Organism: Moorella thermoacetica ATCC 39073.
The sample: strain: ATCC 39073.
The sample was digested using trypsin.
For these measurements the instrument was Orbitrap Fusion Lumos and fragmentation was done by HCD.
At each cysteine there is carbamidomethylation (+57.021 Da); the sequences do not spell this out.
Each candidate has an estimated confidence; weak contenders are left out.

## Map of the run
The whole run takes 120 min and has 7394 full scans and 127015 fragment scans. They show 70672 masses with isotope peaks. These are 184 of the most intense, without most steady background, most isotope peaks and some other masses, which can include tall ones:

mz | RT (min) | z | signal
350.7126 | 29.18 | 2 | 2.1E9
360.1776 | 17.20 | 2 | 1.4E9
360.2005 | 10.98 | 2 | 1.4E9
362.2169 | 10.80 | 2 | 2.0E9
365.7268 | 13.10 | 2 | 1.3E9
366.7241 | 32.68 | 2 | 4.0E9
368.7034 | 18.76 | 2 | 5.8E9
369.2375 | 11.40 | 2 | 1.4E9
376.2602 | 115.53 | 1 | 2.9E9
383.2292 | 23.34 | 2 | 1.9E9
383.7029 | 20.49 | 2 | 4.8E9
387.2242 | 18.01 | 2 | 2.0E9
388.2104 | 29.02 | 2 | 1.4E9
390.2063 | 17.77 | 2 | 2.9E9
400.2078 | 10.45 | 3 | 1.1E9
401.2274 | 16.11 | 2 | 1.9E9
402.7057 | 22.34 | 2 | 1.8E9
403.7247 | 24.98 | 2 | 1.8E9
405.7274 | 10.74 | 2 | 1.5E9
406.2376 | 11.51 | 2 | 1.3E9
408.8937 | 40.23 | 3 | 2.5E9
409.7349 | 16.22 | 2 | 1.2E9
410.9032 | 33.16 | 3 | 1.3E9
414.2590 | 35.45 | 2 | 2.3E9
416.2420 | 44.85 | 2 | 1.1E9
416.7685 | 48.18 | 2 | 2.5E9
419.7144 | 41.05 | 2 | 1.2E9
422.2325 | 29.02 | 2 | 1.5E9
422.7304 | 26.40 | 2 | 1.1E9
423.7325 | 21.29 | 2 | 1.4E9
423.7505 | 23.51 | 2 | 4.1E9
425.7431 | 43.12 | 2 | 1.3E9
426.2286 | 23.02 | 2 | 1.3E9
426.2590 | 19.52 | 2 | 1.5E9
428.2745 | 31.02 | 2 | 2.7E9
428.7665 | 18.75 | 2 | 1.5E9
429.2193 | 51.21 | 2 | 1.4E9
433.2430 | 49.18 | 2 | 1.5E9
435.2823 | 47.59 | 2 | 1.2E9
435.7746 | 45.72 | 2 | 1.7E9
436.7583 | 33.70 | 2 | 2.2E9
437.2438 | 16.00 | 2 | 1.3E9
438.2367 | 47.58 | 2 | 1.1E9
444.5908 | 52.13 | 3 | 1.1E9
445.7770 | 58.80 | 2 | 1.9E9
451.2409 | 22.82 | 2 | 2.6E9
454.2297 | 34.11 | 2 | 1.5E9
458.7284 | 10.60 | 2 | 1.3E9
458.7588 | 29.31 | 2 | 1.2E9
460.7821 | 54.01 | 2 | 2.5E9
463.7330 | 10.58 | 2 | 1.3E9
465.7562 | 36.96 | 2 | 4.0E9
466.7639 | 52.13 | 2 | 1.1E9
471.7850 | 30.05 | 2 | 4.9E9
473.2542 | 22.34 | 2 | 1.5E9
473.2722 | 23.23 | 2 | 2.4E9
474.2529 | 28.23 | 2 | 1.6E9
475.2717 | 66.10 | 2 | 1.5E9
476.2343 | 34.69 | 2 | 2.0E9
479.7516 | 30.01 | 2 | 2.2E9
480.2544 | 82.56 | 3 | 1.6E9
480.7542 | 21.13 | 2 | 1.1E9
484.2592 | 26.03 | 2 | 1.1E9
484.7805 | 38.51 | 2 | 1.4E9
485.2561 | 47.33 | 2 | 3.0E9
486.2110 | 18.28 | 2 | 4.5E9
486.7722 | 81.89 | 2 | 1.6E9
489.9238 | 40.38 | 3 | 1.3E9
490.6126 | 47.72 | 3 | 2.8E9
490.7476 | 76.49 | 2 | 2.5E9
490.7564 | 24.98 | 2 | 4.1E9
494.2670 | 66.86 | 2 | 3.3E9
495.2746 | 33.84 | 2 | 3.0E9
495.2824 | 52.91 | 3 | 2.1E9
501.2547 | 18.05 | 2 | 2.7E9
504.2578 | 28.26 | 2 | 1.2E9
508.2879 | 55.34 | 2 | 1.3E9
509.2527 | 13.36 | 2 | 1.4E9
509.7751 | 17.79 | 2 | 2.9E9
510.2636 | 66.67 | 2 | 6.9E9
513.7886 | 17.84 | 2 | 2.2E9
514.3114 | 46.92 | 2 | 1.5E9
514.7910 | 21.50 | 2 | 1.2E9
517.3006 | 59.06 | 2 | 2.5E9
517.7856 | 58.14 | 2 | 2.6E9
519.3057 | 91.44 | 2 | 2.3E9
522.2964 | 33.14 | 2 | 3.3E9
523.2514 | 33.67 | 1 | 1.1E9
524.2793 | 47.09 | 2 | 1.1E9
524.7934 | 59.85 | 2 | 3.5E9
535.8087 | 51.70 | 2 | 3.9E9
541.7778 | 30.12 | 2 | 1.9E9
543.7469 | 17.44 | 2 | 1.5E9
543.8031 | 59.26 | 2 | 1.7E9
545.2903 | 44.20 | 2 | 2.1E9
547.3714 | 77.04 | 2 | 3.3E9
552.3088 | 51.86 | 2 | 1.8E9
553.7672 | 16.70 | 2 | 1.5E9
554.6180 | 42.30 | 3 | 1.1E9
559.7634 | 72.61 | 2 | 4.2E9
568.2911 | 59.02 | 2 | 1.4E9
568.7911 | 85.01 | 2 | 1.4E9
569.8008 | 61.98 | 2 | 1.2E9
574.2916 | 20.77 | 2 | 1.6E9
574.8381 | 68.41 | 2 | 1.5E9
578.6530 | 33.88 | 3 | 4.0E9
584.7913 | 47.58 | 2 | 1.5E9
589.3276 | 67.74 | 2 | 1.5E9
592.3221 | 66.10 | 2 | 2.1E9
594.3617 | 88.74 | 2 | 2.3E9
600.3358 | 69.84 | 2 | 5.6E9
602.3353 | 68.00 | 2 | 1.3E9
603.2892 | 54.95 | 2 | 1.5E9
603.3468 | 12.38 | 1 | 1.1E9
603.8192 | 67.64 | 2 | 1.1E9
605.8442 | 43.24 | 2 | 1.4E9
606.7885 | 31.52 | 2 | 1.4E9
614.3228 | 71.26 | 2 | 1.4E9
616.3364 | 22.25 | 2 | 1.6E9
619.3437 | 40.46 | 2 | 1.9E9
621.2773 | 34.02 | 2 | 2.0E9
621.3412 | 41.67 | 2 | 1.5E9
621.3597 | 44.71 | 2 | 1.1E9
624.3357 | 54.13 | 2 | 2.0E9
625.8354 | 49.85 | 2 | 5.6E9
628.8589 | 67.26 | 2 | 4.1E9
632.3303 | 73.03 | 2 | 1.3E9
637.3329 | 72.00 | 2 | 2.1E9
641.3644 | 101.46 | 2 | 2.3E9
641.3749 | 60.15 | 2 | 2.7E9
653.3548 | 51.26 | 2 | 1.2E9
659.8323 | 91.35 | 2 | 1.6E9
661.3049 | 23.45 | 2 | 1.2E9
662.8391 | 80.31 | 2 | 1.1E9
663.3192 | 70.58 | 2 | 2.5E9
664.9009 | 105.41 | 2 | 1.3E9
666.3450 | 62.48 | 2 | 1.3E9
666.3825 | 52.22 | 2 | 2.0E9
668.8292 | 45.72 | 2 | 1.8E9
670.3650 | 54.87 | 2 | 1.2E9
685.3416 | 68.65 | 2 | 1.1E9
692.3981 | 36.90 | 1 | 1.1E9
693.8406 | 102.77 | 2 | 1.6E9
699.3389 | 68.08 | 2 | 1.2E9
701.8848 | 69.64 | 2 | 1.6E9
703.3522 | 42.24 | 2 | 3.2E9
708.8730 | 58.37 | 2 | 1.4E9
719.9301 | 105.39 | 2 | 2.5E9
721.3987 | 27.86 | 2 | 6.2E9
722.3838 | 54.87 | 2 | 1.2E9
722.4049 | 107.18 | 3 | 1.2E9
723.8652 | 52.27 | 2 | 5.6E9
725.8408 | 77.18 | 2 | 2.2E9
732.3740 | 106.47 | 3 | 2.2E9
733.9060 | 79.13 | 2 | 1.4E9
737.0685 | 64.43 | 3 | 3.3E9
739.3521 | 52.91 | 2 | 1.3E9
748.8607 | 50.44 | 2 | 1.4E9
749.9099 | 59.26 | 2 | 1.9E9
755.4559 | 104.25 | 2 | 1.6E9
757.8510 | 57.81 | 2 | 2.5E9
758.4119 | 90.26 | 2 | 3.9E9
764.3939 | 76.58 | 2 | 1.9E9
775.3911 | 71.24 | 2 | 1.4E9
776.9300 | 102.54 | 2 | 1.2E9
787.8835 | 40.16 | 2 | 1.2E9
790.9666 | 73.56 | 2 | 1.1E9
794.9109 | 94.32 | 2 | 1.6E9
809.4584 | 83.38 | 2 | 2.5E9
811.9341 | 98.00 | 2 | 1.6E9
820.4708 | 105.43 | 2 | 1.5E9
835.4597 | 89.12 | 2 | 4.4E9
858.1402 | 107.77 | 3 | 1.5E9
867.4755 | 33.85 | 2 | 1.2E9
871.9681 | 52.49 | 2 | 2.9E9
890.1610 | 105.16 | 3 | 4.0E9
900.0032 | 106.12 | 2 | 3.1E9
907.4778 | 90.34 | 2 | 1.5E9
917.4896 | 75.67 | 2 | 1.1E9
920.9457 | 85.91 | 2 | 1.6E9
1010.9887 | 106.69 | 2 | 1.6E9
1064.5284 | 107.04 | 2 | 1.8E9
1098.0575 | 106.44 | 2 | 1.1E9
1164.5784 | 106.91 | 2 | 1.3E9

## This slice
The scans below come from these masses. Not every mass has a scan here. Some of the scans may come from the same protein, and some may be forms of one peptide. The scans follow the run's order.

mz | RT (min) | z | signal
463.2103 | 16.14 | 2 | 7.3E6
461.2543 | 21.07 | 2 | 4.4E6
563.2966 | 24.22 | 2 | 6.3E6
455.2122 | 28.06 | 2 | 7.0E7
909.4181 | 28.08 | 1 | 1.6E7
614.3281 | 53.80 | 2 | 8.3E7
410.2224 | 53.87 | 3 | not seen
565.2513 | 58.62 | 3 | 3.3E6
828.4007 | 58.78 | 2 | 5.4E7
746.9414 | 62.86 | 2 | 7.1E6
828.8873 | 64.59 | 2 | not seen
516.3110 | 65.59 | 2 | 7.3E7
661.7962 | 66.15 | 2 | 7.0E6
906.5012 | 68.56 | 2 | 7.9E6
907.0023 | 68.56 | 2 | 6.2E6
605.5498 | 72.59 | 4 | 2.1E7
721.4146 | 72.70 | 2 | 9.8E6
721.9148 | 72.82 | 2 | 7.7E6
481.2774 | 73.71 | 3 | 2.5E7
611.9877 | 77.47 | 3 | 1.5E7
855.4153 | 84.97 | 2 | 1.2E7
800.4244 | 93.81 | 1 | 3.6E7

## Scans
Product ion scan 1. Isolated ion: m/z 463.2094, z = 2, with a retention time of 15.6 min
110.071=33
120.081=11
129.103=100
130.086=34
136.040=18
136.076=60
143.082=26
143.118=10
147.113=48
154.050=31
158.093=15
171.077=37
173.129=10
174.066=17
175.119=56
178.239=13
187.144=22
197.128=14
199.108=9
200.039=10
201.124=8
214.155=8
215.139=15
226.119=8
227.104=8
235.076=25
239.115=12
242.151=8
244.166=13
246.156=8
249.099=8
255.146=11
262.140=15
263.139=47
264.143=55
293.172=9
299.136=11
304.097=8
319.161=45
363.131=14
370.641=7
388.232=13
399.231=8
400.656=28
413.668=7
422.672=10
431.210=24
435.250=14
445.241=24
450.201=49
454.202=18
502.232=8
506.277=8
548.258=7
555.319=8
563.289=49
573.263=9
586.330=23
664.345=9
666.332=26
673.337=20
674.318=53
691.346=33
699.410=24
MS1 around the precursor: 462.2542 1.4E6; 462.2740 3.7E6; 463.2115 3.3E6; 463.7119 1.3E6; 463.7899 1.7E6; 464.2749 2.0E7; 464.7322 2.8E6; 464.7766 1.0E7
Assignment: SM[Oxidation]QLMGDK (0.99)
Peaks accounted for: y1-H2O (129.10), y6-NH3 (674.32), y4 (450.20), y5 (563.29), y1 (147.11), y3 (319.16), b2-CH4SO (171.08), y1-NH3 (130.09), y6 (691.35), b2 (235.08), precursor-CH4SO++ (431.21), y6-H2O (673.34), precursor-H2O++ (454.20), y2 (262.14), b3 (363.13), b3-CH4SO (299.14), internal-MGD (304.10)

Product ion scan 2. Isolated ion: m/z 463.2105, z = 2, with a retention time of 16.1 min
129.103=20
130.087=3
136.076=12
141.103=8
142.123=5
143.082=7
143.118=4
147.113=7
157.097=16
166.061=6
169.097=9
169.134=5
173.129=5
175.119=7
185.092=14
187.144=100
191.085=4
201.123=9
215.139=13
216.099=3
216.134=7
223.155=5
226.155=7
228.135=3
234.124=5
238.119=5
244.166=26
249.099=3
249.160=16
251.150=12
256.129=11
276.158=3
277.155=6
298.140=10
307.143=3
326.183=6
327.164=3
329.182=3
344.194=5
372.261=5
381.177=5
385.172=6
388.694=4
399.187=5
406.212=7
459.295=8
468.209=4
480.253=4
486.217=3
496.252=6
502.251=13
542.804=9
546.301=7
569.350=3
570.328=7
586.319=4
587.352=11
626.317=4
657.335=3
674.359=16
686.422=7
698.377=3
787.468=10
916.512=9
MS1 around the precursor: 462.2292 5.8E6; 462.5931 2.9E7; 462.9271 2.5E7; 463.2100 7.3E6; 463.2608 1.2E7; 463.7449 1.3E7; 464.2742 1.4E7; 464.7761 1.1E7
Assignment: SMQLM[Oxidation]GDK (0.50) / SM[Oxidation]QLMGDK (0.10)
The peaks do not settle the modification site.
Fragments explained for the first candidate: y1-H2O (129.10), y1 (147.11), a2 (191.09), y1-NH3 (130.09)

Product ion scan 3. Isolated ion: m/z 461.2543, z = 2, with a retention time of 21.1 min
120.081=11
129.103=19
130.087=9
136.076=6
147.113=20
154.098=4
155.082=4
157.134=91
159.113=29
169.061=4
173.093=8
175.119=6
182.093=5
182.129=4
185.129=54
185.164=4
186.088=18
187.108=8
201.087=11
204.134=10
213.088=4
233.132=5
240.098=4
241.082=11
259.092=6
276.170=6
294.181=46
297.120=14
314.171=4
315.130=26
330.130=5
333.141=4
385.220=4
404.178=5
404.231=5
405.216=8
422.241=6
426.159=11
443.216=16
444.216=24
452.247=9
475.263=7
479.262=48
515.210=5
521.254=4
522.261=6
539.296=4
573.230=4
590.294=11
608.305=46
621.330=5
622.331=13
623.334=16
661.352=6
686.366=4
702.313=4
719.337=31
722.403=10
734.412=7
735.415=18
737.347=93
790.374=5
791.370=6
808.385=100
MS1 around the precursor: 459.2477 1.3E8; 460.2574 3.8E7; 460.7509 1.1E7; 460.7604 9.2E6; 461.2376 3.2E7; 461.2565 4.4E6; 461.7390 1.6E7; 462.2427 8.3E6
Assignment: QAVFTAQR at M+1 (0.40)
Peaks accounted for: y5 isotope (623.33), y5 (622.33), imm(F) (120.08), y4 (475.26), y1 (175.12), b2-H2O (182.09)

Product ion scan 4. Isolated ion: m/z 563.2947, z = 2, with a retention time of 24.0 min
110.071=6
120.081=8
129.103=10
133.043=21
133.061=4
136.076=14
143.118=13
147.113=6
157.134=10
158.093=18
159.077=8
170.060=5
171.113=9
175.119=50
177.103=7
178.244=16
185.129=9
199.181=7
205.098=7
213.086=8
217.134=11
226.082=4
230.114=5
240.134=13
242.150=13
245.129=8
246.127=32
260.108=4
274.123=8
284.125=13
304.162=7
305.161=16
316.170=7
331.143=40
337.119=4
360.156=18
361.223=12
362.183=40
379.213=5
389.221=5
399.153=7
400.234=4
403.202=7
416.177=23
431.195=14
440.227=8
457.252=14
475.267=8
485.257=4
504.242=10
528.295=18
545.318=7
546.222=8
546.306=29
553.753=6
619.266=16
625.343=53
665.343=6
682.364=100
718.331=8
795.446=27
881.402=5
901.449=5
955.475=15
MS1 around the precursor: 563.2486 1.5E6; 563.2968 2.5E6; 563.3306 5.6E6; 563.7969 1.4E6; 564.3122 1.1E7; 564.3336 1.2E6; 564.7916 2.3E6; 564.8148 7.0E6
Assignment: AVCIGPAPANR (0.99)
Peaks accounted for: y7 (682.36), y6 (625.34), y1 (175.12), b3 (331.14), internal-CI-CO (246.13), y8 (795.45), imm(C(cam)) (133.04), y5 (528.30), y1-NH3 (158.09), y9 (955.48), y4 (457.25), a2 (143.12), internal-APA (240.13), b2 (171.11), internal-CI (274.12), y4-NH3 (440.23), y7-NH3 (665.34), internal-VC (260.11)

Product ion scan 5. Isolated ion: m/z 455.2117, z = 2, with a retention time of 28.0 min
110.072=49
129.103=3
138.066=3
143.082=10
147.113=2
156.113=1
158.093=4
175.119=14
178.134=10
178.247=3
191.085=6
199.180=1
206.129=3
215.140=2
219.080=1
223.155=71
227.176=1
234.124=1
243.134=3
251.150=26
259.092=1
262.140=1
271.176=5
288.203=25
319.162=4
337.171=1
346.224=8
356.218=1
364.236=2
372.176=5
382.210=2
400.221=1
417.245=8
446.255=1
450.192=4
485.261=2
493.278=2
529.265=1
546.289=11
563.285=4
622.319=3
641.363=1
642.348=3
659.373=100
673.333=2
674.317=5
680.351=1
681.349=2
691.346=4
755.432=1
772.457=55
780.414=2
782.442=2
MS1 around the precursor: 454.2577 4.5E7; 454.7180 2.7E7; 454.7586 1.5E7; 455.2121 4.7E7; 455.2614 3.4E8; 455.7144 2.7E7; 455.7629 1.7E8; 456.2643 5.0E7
Against scan 1, this peptide measures about 16.00 Da lighter. Shared peaks include that scan's y1, y2, y3, y5 and y6. Shifted by that mass: scan 1's b2 to 219.08.
Assignment: SMQLMGDK (0.90)
Peaks accounted for: a2 (191.09), y6-NH3 (674.32), y3 (319.16), y5 (563.29), y6 (691.35), y1-H2O (129.10), y6-H2O (673.33), y1 (147.11), y2 (262.14), y6-H2O++ (337.17), b2 (219.08)
Likely co-fragmented peptide: HILEELR, charge 2, m/z 455.26; its peaks: y1 (175.12), b2 (251.15), y2 (288.20), b3 (364.24), y3 (417.25), b4 (493.28), y4 (546.29), b5 (622.32), y5 (659.37), y6 (772.46)

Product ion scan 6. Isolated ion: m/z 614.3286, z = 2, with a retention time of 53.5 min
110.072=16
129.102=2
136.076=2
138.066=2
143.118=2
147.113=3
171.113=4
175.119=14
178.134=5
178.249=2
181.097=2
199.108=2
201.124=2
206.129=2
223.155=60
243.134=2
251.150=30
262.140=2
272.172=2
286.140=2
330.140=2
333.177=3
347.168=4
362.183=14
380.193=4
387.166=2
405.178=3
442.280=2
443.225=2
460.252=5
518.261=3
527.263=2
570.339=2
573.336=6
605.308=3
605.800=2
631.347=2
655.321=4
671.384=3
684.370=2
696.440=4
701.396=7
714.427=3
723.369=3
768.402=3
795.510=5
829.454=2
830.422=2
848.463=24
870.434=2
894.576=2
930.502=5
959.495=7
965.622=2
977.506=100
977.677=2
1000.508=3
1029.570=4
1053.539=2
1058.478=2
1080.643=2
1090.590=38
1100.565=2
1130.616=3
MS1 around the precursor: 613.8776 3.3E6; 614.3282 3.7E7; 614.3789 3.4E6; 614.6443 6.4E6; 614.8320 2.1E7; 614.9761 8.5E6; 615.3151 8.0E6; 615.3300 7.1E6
Assignment: HIEFQIIGDR (0.99)
Peaks accounted for: y8 (977.51), a2 (223.16), y9 (1090.59), b2 (251.15), y7 (848.46), imm(H) (110.07), b3-H2O (362.18), y1 (175.12), y6 (701.40), y8-H2O (959.50), y5 (573.34), y4 (460.25), y3 (347.17), b3 (380.19), b5 (655.32), internal-IG (171.11), b6 (768.40), internal-IEFQ (518.26), internal-EFQ (405.18), b4 (527.26), y4-NH3 (443.23), b9 (1053.54), internal-IG-CO (143.12), y3-NH3 (330.14), internal-EFQ-H2O (387.17), internal-IGD (286.14), y6-NH3 (684.37), internal-IE (243.13)
Likely co-fragmented peptide: RLEALLVVADK, charge 2, m/z 613.88; its peaks: y1 (147.11), y2 (262.14), y3 (333.18), b6 (696.44), b7 (795.51), b8 (894.58), b10 (1080.64)

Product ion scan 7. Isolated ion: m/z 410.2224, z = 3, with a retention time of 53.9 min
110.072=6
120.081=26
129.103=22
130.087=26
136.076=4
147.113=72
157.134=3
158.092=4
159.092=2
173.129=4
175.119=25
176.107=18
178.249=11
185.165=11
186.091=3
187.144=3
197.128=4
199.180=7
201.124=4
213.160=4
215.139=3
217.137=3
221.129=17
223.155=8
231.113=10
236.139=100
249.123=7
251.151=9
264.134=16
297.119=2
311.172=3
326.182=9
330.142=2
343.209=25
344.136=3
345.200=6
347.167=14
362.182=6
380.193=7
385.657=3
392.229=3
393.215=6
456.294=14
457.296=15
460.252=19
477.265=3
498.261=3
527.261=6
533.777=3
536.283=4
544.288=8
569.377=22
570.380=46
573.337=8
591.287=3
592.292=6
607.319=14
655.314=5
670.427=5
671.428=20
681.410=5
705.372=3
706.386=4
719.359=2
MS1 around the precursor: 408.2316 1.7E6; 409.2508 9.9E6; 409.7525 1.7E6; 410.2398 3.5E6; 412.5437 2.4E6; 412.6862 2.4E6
Assignment: HIEFQIIGDR at M+1 (0.99)
Peaks accounted for: imm(F) (120.08), y1 (175.12), y4 (460.25), b4++ (264.13), y3 (347.17), b2 (251.15), a2 (223.16), y5 (573.34), b3 (380.19), imm(H) (110.07), b4 (527.26), b3-H2O (362.18), b5 (655.31), y1-NH3 (158.09), y3-NH3 (330.14)

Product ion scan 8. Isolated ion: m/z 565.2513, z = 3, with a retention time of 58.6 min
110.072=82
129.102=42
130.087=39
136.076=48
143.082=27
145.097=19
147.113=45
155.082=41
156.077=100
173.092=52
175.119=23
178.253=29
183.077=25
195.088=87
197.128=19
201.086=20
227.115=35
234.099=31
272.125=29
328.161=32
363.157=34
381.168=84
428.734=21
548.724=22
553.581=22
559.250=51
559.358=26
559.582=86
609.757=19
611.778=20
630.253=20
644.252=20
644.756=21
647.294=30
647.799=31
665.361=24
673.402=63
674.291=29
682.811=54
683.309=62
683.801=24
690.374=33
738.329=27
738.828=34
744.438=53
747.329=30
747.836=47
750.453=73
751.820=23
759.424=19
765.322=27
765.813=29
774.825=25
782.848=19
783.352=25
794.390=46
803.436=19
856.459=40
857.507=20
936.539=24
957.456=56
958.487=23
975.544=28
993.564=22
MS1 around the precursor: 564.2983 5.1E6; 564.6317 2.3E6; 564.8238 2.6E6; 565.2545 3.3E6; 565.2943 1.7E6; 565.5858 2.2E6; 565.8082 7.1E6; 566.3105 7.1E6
Assignment: EAEAAFGNSQVYLEK with a calcium ion in place of two protons (+37.947 Da); the site is not settled (0.40)
Peaks accounted for: precursor-NH3+++ (559.58), y12++ isotope (683.31), y12++ (682.81), a2 (173.09), precursor-H2O+++ (559.25), imm(Y) (136.08), y13++ isotope (747.84), y1 (147.11), y1-H2O (129.10), y1-NH3 (130.09), y13-NH3++ (738.83), y11++ isotope (647.80), y13++ (747.33), y11++ (647.29), internal-AEA (272.13), y12-NH3++ (674.29), y13-H2O++ (738.33), b2-H2O (183.08), y14++ isotope (783.35), b2 (201.09), y10++ (611.78), y14++ (782.85)

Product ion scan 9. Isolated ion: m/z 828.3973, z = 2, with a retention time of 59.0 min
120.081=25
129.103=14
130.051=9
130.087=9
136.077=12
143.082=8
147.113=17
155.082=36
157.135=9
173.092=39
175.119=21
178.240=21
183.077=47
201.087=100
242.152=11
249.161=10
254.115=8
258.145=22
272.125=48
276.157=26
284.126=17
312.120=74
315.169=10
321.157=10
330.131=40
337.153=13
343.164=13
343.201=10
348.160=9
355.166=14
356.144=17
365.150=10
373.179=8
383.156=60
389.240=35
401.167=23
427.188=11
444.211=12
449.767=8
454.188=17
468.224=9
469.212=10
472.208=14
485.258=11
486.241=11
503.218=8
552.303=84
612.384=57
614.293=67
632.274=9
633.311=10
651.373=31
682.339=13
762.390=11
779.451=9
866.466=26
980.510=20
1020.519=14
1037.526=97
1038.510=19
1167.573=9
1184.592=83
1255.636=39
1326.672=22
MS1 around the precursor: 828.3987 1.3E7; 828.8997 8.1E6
Assignment: EAEAAFGNSQVYLEK (0.99)
Peaks accounted for: b2 (201.09), y9 (1037.53), y4 (552.30), y10 (1184.59), b3-H2O (312.12), b4-H2O (383.16), internal-AEA (272.13), b2-H2O (183.08), b3 (330.13), a2 (173.09), y11 (1255.64), y3 (389.24), y5 (651.37), y7 (866.47), y2 (276.16), imm(F) (120.08), b4 (401.17), y2-H2O (258.15), y12 (1326.67), y8 (980.51), b5-H2O (454.19), y1 (147.11), b5 (472.21), y1-H2O (129.10), internal-AEAA (343.16), imm(Y) (136.08), a5 (444.21), internal-SQV (315.17), y1-NH3 (130.09), y10-NH3 (1167.57), internal-AA (143.08), internal-AEA-H2O (254.12)

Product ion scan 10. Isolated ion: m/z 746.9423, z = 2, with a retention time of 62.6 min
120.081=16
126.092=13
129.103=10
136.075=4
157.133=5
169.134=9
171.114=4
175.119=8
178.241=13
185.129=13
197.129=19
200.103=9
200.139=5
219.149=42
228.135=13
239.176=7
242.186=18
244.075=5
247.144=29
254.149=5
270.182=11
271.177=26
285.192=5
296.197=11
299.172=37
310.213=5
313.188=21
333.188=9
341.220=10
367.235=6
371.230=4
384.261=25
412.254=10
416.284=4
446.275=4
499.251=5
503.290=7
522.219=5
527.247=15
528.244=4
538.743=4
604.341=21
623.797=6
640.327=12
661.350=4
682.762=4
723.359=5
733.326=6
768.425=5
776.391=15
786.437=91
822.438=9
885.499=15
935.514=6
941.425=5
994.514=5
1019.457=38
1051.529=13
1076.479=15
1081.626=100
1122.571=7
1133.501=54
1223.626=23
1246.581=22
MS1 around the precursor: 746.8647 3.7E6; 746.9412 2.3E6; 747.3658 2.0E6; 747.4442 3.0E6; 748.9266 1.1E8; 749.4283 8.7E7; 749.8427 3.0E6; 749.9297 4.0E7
Assignment: IAAGVPVVPGSEGVIK (0.90)
Peaks accounted for: y11 (1081.63), y8 (786.44), internal-AAGV (299.17), a5 (384.26), b4 (313.19), y2-H2O (242.19), internal-PGSEGV (527.25), y9 (885.50), internal-AGV (228.14), b2 (185.13), internal-VPV (296.20), internal-GVI (270.18), y1-H2O (129.10), b5 (412.25), internal-AAG (200.10), a2 (157.13), internal-GVP (254.15), y8-H2O (768.43), a4 (285.19), y4 (416.28)

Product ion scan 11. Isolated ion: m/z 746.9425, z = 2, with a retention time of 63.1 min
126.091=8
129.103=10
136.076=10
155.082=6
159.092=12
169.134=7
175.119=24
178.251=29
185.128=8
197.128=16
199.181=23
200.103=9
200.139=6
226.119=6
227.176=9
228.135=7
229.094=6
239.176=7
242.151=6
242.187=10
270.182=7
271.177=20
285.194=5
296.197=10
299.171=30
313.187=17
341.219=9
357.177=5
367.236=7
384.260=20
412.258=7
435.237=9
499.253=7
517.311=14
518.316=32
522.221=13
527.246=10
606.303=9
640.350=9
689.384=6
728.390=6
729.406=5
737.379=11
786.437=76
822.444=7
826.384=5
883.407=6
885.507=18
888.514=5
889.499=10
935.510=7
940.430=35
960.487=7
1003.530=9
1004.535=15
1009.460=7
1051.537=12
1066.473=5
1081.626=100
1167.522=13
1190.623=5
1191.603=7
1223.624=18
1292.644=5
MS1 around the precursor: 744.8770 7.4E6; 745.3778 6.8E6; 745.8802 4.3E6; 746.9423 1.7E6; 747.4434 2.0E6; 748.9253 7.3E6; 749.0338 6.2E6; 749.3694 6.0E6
The same precursor as scan 10 and at about the same time. Recurring here: that scan's b2, b4, b5, y8, y9 and y11.
Assignment: IAAGVPVVPGSEGVIK (0.90)
Peaks accounted for: y11 (1081.63), y8 (786.44), internal-AAGV (299.17), a5 (384.26), y9 (885.51), b4 (313.19), internal-PGSEGV (527.25), internal-VPV (296.20), y2-H2O (242.19), y1-H2O (129.10), internal-AAG (200.10), b2 (185.13), internal-GVI (270.18), internal-AGV (228.14), b5 (412.26), y7 (689.38), a4 (285.19)

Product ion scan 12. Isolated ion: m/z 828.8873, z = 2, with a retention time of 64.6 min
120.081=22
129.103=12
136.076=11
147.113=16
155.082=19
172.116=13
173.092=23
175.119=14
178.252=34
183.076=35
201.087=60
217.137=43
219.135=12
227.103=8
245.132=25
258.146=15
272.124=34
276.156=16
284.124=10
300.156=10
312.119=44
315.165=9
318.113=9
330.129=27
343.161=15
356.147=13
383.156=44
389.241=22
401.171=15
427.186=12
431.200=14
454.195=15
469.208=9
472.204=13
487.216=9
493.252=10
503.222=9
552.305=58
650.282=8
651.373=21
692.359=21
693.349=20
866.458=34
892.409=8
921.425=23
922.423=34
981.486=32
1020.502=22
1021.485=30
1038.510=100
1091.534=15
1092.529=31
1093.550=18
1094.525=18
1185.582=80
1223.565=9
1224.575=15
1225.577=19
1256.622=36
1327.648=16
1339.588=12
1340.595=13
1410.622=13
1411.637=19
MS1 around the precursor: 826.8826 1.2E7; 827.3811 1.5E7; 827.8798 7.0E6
Against scan 9, the neutral mass is about 0.98 Da heavier. Recurring here: scan 9's b4, b5, y1, y2, y3, y4, y5 and y7. Moved by the same mass: scan 9's y8 to 981.49, y9 to 1038.51, y10 to 1185.58, y11 to 1256.62, y12 to 1327.65.
Assignment: EAEAAFGN[Deamidated]SQVYLEK (0.95)
Peaks accounted for: y9 (1038.51), y10 (1185.58), b2 (201.09), y4 (552.31), b3-H2O (312.12), b4-H2O (383.16), y11 (1256.62), b2-H2O (183.08), y7 (866.46), internal-AEA (272.12), y8 (981.49), y9-NH3 (1021.49), b3 (330.13), a2 (173.09), y9-H2O (1020.50), imm(F) (120.08), y3 (389.24), y5 (651.37), y2 (276.16), y12 (1327.65), y1 (147.11), y2-H2O (258.15), b4 (401.17), internal-AEAA (343.16), b5-H2O (454.20), b5 (472.20), y1-H2O (129.10), imm(Y) (136.08), internal-SQV (315.17)

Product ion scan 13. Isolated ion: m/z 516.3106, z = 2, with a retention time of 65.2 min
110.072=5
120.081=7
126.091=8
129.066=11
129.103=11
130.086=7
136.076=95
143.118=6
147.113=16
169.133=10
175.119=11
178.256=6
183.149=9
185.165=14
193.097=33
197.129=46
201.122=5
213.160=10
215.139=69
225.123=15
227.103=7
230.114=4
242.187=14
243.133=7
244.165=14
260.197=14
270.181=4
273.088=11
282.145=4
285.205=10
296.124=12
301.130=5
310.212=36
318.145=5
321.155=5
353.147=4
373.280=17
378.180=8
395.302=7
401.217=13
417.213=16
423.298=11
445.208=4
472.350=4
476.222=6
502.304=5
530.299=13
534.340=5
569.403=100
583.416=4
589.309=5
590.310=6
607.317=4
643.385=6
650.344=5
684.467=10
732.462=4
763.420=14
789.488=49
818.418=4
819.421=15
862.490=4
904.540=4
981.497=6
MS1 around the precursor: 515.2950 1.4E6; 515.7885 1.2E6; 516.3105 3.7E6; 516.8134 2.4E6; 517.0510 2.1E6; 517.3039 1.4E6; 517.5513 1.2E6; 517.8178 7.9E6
Assignment: EIGYPVLIK (0.99)
Peaks accounted for: y5 (569.40), imm(Y) (136.08), a2 (215.14), y7 (789.49), internal-PV (197.13), internal-PVL (310.21), y3 (373.28), y1 (147.11), internal-GYPV (417.21), b2-H2O (225.12), y2 (260.20), y2-H2O (242.19), internal-VL-CO (185.17), internal-PVLI (423.30), y1-H2O (129.10), internal-PV-CO (169.13), y5++ (285.21), internal-VL (213.16), y1-NH3 (130.09), b2 (243.13), internal-GYP (318.15), b3-H2O (282.15), y4 (472.35), b4-H2O (445.21), y6 (732.46)

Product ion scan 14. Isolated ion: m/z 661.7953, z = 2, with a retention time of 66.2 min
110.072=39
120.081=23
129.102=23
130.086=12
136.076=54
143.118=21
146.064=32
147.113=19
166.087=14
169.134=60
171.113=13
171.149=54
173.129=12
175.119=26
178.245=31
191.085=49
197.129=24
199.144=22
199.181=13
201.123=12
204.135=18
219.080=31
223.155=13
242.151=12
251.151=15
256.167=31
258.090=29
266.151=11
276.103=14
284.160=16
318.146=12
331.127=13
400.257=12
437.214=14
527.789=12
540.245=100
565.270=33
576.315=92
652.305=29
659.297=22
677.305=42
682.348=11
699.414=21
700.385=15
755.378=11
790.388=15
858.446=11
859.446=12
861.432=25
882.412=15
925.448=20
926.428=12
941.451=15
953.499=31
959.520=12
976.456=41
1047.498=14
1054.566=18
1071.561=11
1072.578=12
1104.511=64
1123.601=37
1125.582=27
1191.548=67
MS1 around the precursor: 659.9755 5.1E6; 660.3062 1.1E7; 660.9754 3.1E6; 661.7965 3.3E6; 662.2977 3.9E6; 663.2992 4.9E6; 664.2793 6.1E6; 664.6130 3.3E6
Assignment: MSGADAIHPGYGF (0.99)
Peaks accounted for: y5 (540.25), y12 (1191.55), y11 (1104.51), imm(Y) (136.08), a2 (191.09), y6 (677.31), y9 (976.46), imm(H) (110.07), b2 (219.08), b3-H2O (258.09), y8 (861.43), imm(F) (120.08), y7 (790.39), b3 (276.10), y1 (166.09), internal-DAIH (437.21), y10 (1047.50), internal-SGAD (331.13), internal-PGY (318.15)

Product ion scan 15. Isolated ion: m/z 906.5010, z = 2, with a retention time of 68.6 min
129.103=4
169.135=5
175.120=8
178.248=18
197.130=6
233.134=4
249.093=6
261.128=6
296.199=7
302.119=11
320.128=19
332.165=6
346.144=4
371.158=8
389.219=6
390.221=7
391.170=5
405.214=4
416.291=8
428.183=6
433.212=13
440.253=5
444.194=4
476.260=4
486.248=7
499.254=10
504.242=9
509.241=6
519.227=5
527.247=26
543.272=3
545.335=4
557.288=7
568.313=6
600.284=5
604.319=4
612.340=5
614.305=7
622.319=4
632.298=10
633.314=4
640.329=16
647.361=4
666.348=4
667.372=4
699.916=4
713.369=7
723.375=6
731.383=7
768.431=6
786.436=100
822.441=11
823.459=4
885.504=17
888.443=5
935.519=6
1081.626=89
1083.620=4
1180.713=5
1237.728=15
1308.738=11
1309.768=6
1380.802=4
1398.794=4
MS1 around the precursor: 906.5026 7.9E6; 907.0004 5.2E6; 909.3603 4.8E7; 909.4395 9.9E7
Against scan 11, the neutral mass is about 319.12 Da heavier. The peaks in common include scan 11's y8, y9 and y11. Moved by the same mass: scan 11's b2 to 504.24 (b5 here), b4 to 632.30 (b7 here), b5 to 731.38 (b8 here).
Assignment: ATM[Oxidation]IAAGVPVVPGSEGVIK (0.99)
Peaks accounted for: y8 (786.44), y11 (1081.63), internal-PGSEGV (527.25), b3 (320.13), y9 (885.50), y13 (1237.73), b4 (433.21), y14 (1308.74), b3-H2O (302.12), b7 (632.30), b5 (504.24), y4 (416.29), internal-PGSE (371.16), b7-H2O (614.31), internal-VPV (296.20), b8 (731.38), b5-H2O (486.25), b8-H2O (713.37), internal-M[Oxidation]IA (332.17), internal-TM[Oxidation] (249.09), internal-VP (197.13), internal-M[Oxidation]I (261.13), y8-H2O (768.43), b7-CH4SO (568.31), y12 (1180.71), b5-CH4SO (440.25), internal-VP-CO (169.14), a4 (405.21), y1-H2O (129.10), internal-M[Oxidation]I-CO (233.13), y5 (545.34)

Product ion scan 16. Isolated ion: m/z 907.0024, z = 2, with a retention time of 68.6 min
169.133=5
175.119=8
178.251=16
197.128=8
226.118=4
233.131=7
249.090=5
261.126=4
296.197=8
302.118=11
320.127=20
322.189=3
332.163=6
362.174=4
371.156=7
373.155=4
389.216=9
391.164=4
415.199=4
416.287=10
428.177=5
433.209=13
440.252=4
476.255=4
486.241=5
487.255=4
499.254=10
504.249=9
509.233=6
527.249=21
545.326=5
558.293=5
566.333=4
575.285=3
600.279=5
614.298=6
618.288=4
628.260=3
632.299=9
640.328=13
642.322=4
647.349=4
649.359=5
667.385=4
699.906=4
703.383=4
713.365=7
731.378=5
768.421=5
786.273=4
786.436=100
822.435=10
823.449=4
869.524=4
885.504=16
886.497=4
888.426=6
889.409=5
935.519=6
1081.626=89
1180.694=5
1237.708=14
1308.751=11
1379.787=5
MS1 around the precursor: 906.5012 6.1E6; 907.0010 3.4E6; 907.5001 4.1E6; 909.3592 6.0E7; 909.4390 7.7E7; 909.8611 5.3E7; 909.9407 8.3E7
Assignment: ATM[Oxidation]IAAGVPVVPGSEGVIK at M+1 (0.99)
Peaks accounted for: y8 (786.44), y11 (1081.63), internal-PGSEGV (527.25), b3 (320.13), y9 (885.50), y13 (1237.71), b4 (433.21), b3-H2O (302.12), y14 (1308.75), y4 (416.29), b5 (504.25), internal-VP (197.13), internal-VPV (296.20), internal-PGSE (371.16), internal-M[Oxidation]I-CO (233.13), b8-H2O (713.37), b7-H2O (614.30), internal-M[Oxidation]IA (332.16), internal-TM[Oxidation] (249.09), y15 (1379.79), y8-H2O (768.42), b5-H2O (486.24), y12 (1180.69), b8 (731.38), internal-VP-CO (169.13), internal-PGSEG (428.18), y5 (545.33), internal-M[Oxidation]I (261.13), internal-TM[Oxidation]I (362.17), b5-CH4SO (440.25), b4-H2O (415.20), a8 (703.38), a5 (476.26), b6 (575.29)

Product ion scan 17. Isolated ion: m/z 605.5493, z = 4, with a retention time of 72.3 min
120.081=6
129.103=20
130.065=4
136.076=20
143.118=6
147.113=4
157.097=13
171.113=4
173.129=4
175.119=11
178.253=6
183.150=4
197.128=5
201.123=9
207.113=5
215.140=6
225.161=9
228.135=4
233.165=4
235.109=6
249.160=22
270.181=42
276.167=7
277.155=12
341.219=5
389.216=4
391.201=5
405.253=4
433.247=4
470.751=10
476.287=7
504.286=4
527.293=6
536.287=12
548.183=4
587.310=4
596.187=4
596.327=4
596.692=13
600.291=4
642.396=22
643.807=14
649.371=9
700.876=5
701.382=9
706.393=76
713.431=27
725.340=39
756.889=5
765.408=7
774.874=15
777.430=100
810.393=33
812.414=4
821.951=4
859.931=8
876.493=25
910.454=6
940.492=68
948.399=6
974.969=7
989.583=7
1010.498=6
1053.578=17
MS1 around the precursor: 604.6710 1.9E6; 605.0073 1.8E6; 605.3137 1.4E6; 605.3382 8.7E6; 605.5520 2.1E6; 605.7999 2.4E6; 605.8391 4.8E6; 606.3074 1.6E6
Assignment: ELDIETVAVYSEADRDSLHTR (0.99)
Peaks accounted for: y12++ (725.34), y14++ (810.39), imm(Y) (136.08), y13++ (774.87), y11++ (643.81), y1 (175.12), y15++ (859.93), y2 (276.17), y17++ (974.97), a2 (215.14), y16++ (910.45), y3++ (207.11), b5 (600.29)
Likely co-fragmented peptide: GVLYAGLM[Oxidation]LTR, charge 2, m/z 605.34; its peaks: b2 (157.10), b3 (270.18), b4 (433.25), b5 (504.29), y4 (536.29), y5 (649.37), y6 (706.39), y7 (777.43), y8 (940.49), y9 (1053.58)

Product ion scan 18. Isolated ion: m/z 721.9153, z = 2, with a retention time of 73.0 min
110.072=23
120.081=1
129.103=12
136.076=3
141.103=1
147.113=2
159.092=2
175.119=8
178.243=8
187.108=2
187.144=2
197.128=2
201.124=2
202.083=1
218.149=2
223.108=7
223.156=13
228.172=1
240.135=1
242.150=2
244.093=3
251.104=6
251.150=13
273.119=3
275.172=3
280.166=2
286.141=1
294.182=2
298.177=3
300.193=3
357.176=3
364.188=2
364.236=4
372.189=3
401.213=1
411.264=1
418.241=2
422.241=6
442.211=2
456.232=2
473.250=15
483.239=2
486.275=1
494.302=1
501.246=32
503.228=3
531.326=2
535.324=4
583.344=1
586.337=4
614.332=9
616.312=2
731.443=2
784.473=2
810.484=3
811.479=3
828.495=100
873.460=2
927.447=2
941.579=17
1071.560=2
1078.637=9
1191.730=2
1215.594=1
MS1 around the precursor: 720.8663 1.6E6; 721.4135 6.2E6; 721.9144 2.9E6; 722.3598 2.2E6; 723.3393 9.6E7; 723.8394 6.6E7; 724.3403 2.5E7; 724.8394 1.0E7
Assignment: SYLHIPSIITAAR at M+1 (0.99)
Peaks accounted for: y8 (828.50), b4 (501.25), imm(H) (110.07), y9 (941.58), a4 (473.25), internal-LH (251.15), internal-LH-CO (223.16), b5 (614.33), y10 (1078.64), y1 (175.12), a2 (223.11), b2 (251.10), a5 (586.34), internal-LHI (364.24), y8-H2O (810.48), internal-IPS (298.18), imm(Y) (136.08), y7 (731.44), b3 (364.19), y4 (418.24), internal-IPS-H2O (280.17), internal-SI (201.12), b4-H2O (483.24), y11 (1191.73), y5 (531.33), internal-IPSI (411.26), internal-PSIITA (583.34), y4-NH3 (401.21)

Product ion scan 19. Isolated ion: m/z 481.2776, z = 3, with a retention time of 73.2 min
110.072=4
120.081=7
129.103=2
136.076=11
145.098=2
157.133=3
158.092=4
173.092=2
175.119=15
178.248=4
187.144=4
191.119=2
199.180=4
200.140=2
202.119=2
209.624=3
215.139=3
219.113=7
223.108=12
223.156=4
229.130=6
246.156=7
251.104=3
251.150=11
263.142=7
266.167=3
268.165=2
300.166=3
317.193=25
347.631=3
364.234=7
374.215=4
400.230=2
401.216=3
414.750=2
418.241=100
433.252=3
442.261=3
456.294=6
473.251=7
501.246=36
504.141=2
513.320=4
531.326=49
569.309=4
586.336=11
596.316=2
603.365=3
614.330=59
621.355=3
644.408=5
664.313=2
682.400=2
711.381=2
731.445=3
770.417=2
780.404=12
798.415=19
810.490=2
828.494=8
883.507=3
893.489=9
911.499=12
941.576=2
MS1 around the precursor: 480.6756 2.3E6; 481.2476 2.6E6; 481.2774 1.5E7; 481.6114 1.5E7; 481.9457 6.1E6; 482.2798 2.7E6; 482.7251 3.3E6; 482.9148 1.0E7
Assignment: SYLHIPSIITAAR (0.99)
Peaks accounted for: y4 (418.24), b5 (614.33), y5 (531.33), b4 (501.25), y3 (317.19), b7 (798.42), y1 (175.12), b7-H2O (780.40), a2 (223.11), b8 (911.50), a5 (586.34), internal-LH (251.15), imm(Y) (136.08), b8-H2O (893.49), y8 (828.49), a4 (473.25), y2 (246.16), internal-LHI (364.23), y2-NH3 (229.13), y6 (644.41), imm(H) (110.07), y5-H2O (513.32), internal-IT-CO (187.14), y1-NH3 (158.09), internal-LH-CO (223.16), y7 (731.45), y4-NH3 (401.22), internal-IT (215.14), a8 (883.51), y3-NH3 (300.17), b2 (251.10), y4++ (209.62), y5++ (266.17), y8-H2O (810.49), b5-H2O (596.32), internal-TA (173.09), b6 (711.38), y4-H2O (400.23), internal-TA-CO (145.10), y9 (941.58), a7 (770.42), y8++ (414.75)

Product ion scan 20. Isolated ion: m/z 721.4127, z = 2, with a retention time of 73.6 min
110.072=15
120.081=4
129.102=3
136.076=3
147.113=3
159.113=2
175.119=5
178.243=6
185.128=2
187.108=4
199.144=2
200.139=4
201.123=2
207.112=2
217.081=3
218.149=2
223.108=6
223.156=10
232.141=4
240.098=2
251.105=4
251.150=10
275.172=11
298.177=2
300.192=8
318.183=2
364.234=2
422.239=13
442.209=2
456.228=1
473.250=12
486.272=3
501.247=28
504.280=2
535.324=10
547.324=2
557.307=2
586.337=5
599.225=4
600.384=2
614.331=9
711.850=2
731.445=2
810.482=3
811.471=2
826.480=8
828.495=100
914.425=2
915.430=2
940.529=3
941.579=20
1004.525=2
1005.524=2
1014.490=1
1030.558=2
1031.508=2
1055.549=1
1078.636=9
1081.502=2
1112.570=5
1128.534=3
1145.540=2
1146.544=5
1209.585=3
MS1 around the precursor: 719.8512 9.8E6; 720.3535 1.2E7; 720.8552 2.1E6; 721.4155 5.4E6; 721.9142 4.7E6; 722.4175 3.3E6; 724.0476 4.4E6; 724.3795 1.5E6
The same neutral mass as scan 19, at another charge and at about the same time. Recurring here: that scan's b2, b4, b5, y1, y7, y8 and y9.
Assignment: SYLHIPSIITAAR (0.99)
Peaks accounted for: y8 (828.50), b4 (501.25), y9 (941.58), imm(H) (110.07), a4 (473.25), internal-LH-CO (223.16), internal-LH (251.15), b5 (614.33), y10 (1078.64), a2 (223.11), y1 (175.12), a5 (586.34), b2 (251.11), imm(Y) (136.08), y8-H2O (810.48), internal-LHI (364.23), y8-NH3 (811.47), internal-IPS (298.18), y7 (731.45), internal-SI (201.12)

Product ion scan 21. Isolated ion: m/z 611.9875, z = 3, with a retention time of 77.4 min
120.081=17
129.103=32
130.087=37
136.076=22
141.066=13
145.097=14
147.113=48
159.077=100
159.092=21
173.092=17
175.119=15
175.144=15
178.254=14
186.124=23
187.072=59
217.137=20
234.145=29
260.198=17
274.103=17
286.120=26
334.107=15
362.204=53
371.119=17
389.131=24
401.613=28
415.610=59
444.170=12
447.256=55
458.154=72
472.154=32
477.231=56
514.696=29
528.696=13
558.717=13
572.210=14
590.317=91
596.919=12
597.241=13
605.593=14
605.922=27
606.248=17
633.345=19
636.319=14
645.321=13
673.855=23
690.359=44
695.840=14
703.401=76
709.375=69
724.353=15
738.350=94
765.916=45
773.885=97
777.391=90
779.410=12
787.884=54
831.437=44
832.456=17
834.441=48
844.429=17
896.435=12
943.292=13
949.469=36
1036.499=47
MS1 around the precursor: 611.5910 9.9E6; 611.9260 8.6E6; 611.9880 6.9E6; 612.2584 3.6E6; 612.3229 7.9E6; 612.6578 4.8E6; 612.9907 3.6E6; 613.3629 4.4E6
Assignment: ATMIAAGVPVVPGSEGVIK with a calcium ion in place of two protons (+37.947 Da) (unlocalised) (0.40)
Peaks accounted for: y15++ (709.38), y1 (147.11), y16++ (765.92), y17++ (831.44), y1-NH3 (130.09), y1-H2O (129.10), b3-H2O (286.12), y14++ (673.86), b2 (173.09), y2 (260.20), a2 (145.10)

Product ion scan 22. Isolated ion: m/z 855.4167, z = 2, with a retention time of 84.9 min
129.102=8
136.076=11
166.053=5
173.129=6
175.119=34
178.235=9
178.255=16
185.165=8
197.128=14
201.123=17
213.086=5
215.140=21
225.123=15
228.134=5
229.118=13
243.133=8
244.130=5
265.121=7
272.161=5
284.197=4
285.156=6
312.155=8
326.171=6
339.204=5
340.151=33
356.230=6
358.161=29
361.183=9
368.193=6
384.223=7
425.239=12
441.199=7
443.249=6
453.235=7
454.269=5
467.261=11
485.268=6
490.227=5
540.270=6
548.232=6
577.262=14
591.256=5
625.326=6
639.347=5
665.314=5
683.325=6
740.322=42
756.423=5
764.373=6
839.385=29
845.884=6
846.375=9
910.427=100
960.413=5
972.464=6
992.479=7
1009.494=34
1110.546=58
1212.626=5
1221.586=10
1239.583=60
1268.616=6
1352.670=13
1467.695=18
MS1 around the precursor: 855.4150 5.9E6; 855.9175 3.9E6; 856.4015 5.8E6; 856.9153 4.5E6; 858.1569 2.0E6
Assignment: ELDIETVAVYSEADR (0.99)
Peaks accounted for: y8 (910.43), y11 (1239.58), y10 (1110.55), y6 (740.32), y9 (1009.49), y1 (175.12), b3-H2O (340.15), b3 (358.16), y7 (839.39), a2 (215.14), y13 (1467.70), internal-TV (201.12), b2-H2O (225.12), y5 (577.26), y12 (1352.67), internal-LD (229.12), imm(Y) (136.08), y11-H2O (1221.59), y3 (361.18), b2 (243.13), y9-NH3 (992.48), b4-H2O (453.24), internal-TV-CO (173.13), internal-IETV (443.25), b6-H2O (683.33), internal-TVA (272.16), y4 (490.23)

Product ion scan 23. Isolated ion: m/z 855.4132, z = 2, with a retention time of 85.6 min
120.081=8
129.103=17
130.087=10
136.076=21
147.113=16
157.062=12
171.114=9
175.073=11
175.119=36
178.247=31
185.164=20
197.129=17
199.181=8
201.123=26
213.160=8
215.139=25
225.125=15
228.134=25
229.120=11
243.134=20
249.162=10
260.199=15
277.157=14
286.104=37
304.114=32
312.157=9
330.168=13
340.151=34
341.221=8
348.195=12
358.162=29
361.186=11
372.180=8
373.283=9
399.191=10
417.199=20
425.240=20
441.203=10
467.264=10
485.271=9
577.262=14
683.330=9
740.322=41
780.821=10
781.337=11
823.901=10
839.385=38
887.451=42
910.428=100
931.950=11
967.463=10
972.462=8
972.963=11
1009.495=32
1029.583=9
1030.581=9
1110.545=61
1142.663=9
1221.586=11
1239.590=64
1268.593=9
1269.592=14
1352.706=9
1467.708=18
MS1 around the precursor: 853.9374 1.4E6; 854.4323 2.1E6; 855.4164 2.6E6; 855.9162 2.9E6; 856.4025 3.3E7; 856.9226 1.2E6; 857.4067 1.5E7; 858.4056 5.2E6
Same precursor as scan 22. Shared peaks include scan 22's y5, y6, y7, y8, y9, y10, y11 and y13.
Assignment: ELDIETVAVYSEADR (0.99)
Peaks accounted for: y8 (910.43), y11 (1239.59), y10 (1110.55), y6 (740.32), y7 (839.39), y1 (175.12), b3-H2O (340.15), y9 (1009.50), b3 (358.16), internal-TV (201.12), a2 (215.14), imm(Y) (136.08), b2 (243.13), y13 (1467.71), b2-H2O (225.13), y5 (577.26), a3 (330.17), y11-H2O (1221.59), y3 (361.19), internal-LD (229.12), internal-VA (171.11), b6-H2O (683.33)

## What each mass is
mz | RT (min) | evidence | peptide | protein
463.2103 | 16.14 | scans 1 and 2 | SM[Oxidation]QLMGDK | Biotin carboxylase (Q2RIA6)
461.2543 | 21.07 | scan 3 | QAVFTAQR at M+1 (only a guess) | Biotin carboxylase (Q2RIA6), if the peptide is right
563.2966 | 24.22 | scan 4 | AVCIGPAPANR | Biotin carboxylase (Q2RIA6)
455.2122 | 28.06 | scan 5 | SMQLMGDK | Biotin carboxylase (Q2RIA6)
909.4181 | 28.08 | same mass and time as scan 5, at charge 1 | SMQLMGDK | Biotin carboxylase (Q2RIA6)
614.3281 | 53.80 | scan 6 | HIEFQIIGDR | Biotin carboxylase (Q2RIA6)
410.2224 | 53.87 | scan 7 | HIEFQIIGDR at M+1 | Biotin carboxylase (Q2RIA6)
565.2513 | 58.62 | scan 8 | EAEAAFGNSQVYLEK, carrying a calcium ion in place of two protons (+37.947 Da) at an undetermined site (only a guess) | Biotin carboxylase (Q2RIA6), if the peptide is right
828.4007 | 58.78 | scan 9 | EAEAAFGNSQVYLEK | Biotin carboxylase (Q2RIA6)
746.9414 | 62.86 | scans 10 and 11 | IAAGVPVVPGSEGVIK | Biotin carboxylase (Q2RIA6)
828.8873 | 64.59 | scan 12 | EAEAAFGN[Deamidated]SQVYLEK | Biotin carboxylase (Q2RIA6)
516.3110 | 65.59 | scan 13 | EIGYPVLIK | Biotin carboxylase (Q2RIA6)
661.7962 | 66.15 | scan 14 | MSGADAIHPGYGF | Biotin carboxylase (Q2RIA6)
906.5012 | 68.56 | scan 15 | ATM[Oxidation]IAAGVPVVPGSEGVIK | Biotin carboxylase (Q2RIA6)
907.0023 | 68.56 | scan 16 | ATM[Oxidation]IAAGVPVVPGSEGVIK at M+1 | Biotin carboxylase (Q2RIA6)
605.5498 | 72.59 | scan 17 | ELDIETVAVYSEADRDSLHTR | Biotin carboxylase (Q2RIA6)
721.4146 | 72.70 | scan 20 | SYLHIPSIITAAR | Biotin carboxylase (Q2RIA6)
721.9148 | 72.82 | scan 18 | SYLHIPSIITAAR at M+1 | Biotin carboxylase (Q2RIA6)
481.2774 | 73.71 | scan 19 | SYLHIPSIITAAR | Biotin carboxylase (Q2RIA6)
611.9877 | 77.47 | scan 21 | ATMIAAGVPVVPGSEGVIK with a calcium ion in place of two protons (+37.947 Da); the site is not settled (only a guess) | Biotin carboxylase (Q2RIA6), if the peptide is right
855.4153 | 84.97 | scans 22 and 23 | ELDIETVAVYSEADR | Biotin carboxylase (Q2RIA6)
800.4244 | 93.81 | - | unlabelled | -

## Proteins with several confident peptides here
- Scans 1, 4, 5, 6, 7, 9, 10, 11, 12, 13, 14, 15, 16, 17, 18, 19, 20, 22 and 23: 11 peptides of Biotin carboxylase (Moth_1524, Q2RIA6). These scans cover residues 23-43, 48-84, 109-116, 121-139, 150-158, 187-201 and 208-217 of its 448 residues. Scans 2, 3, 8 and 21 may belong here too.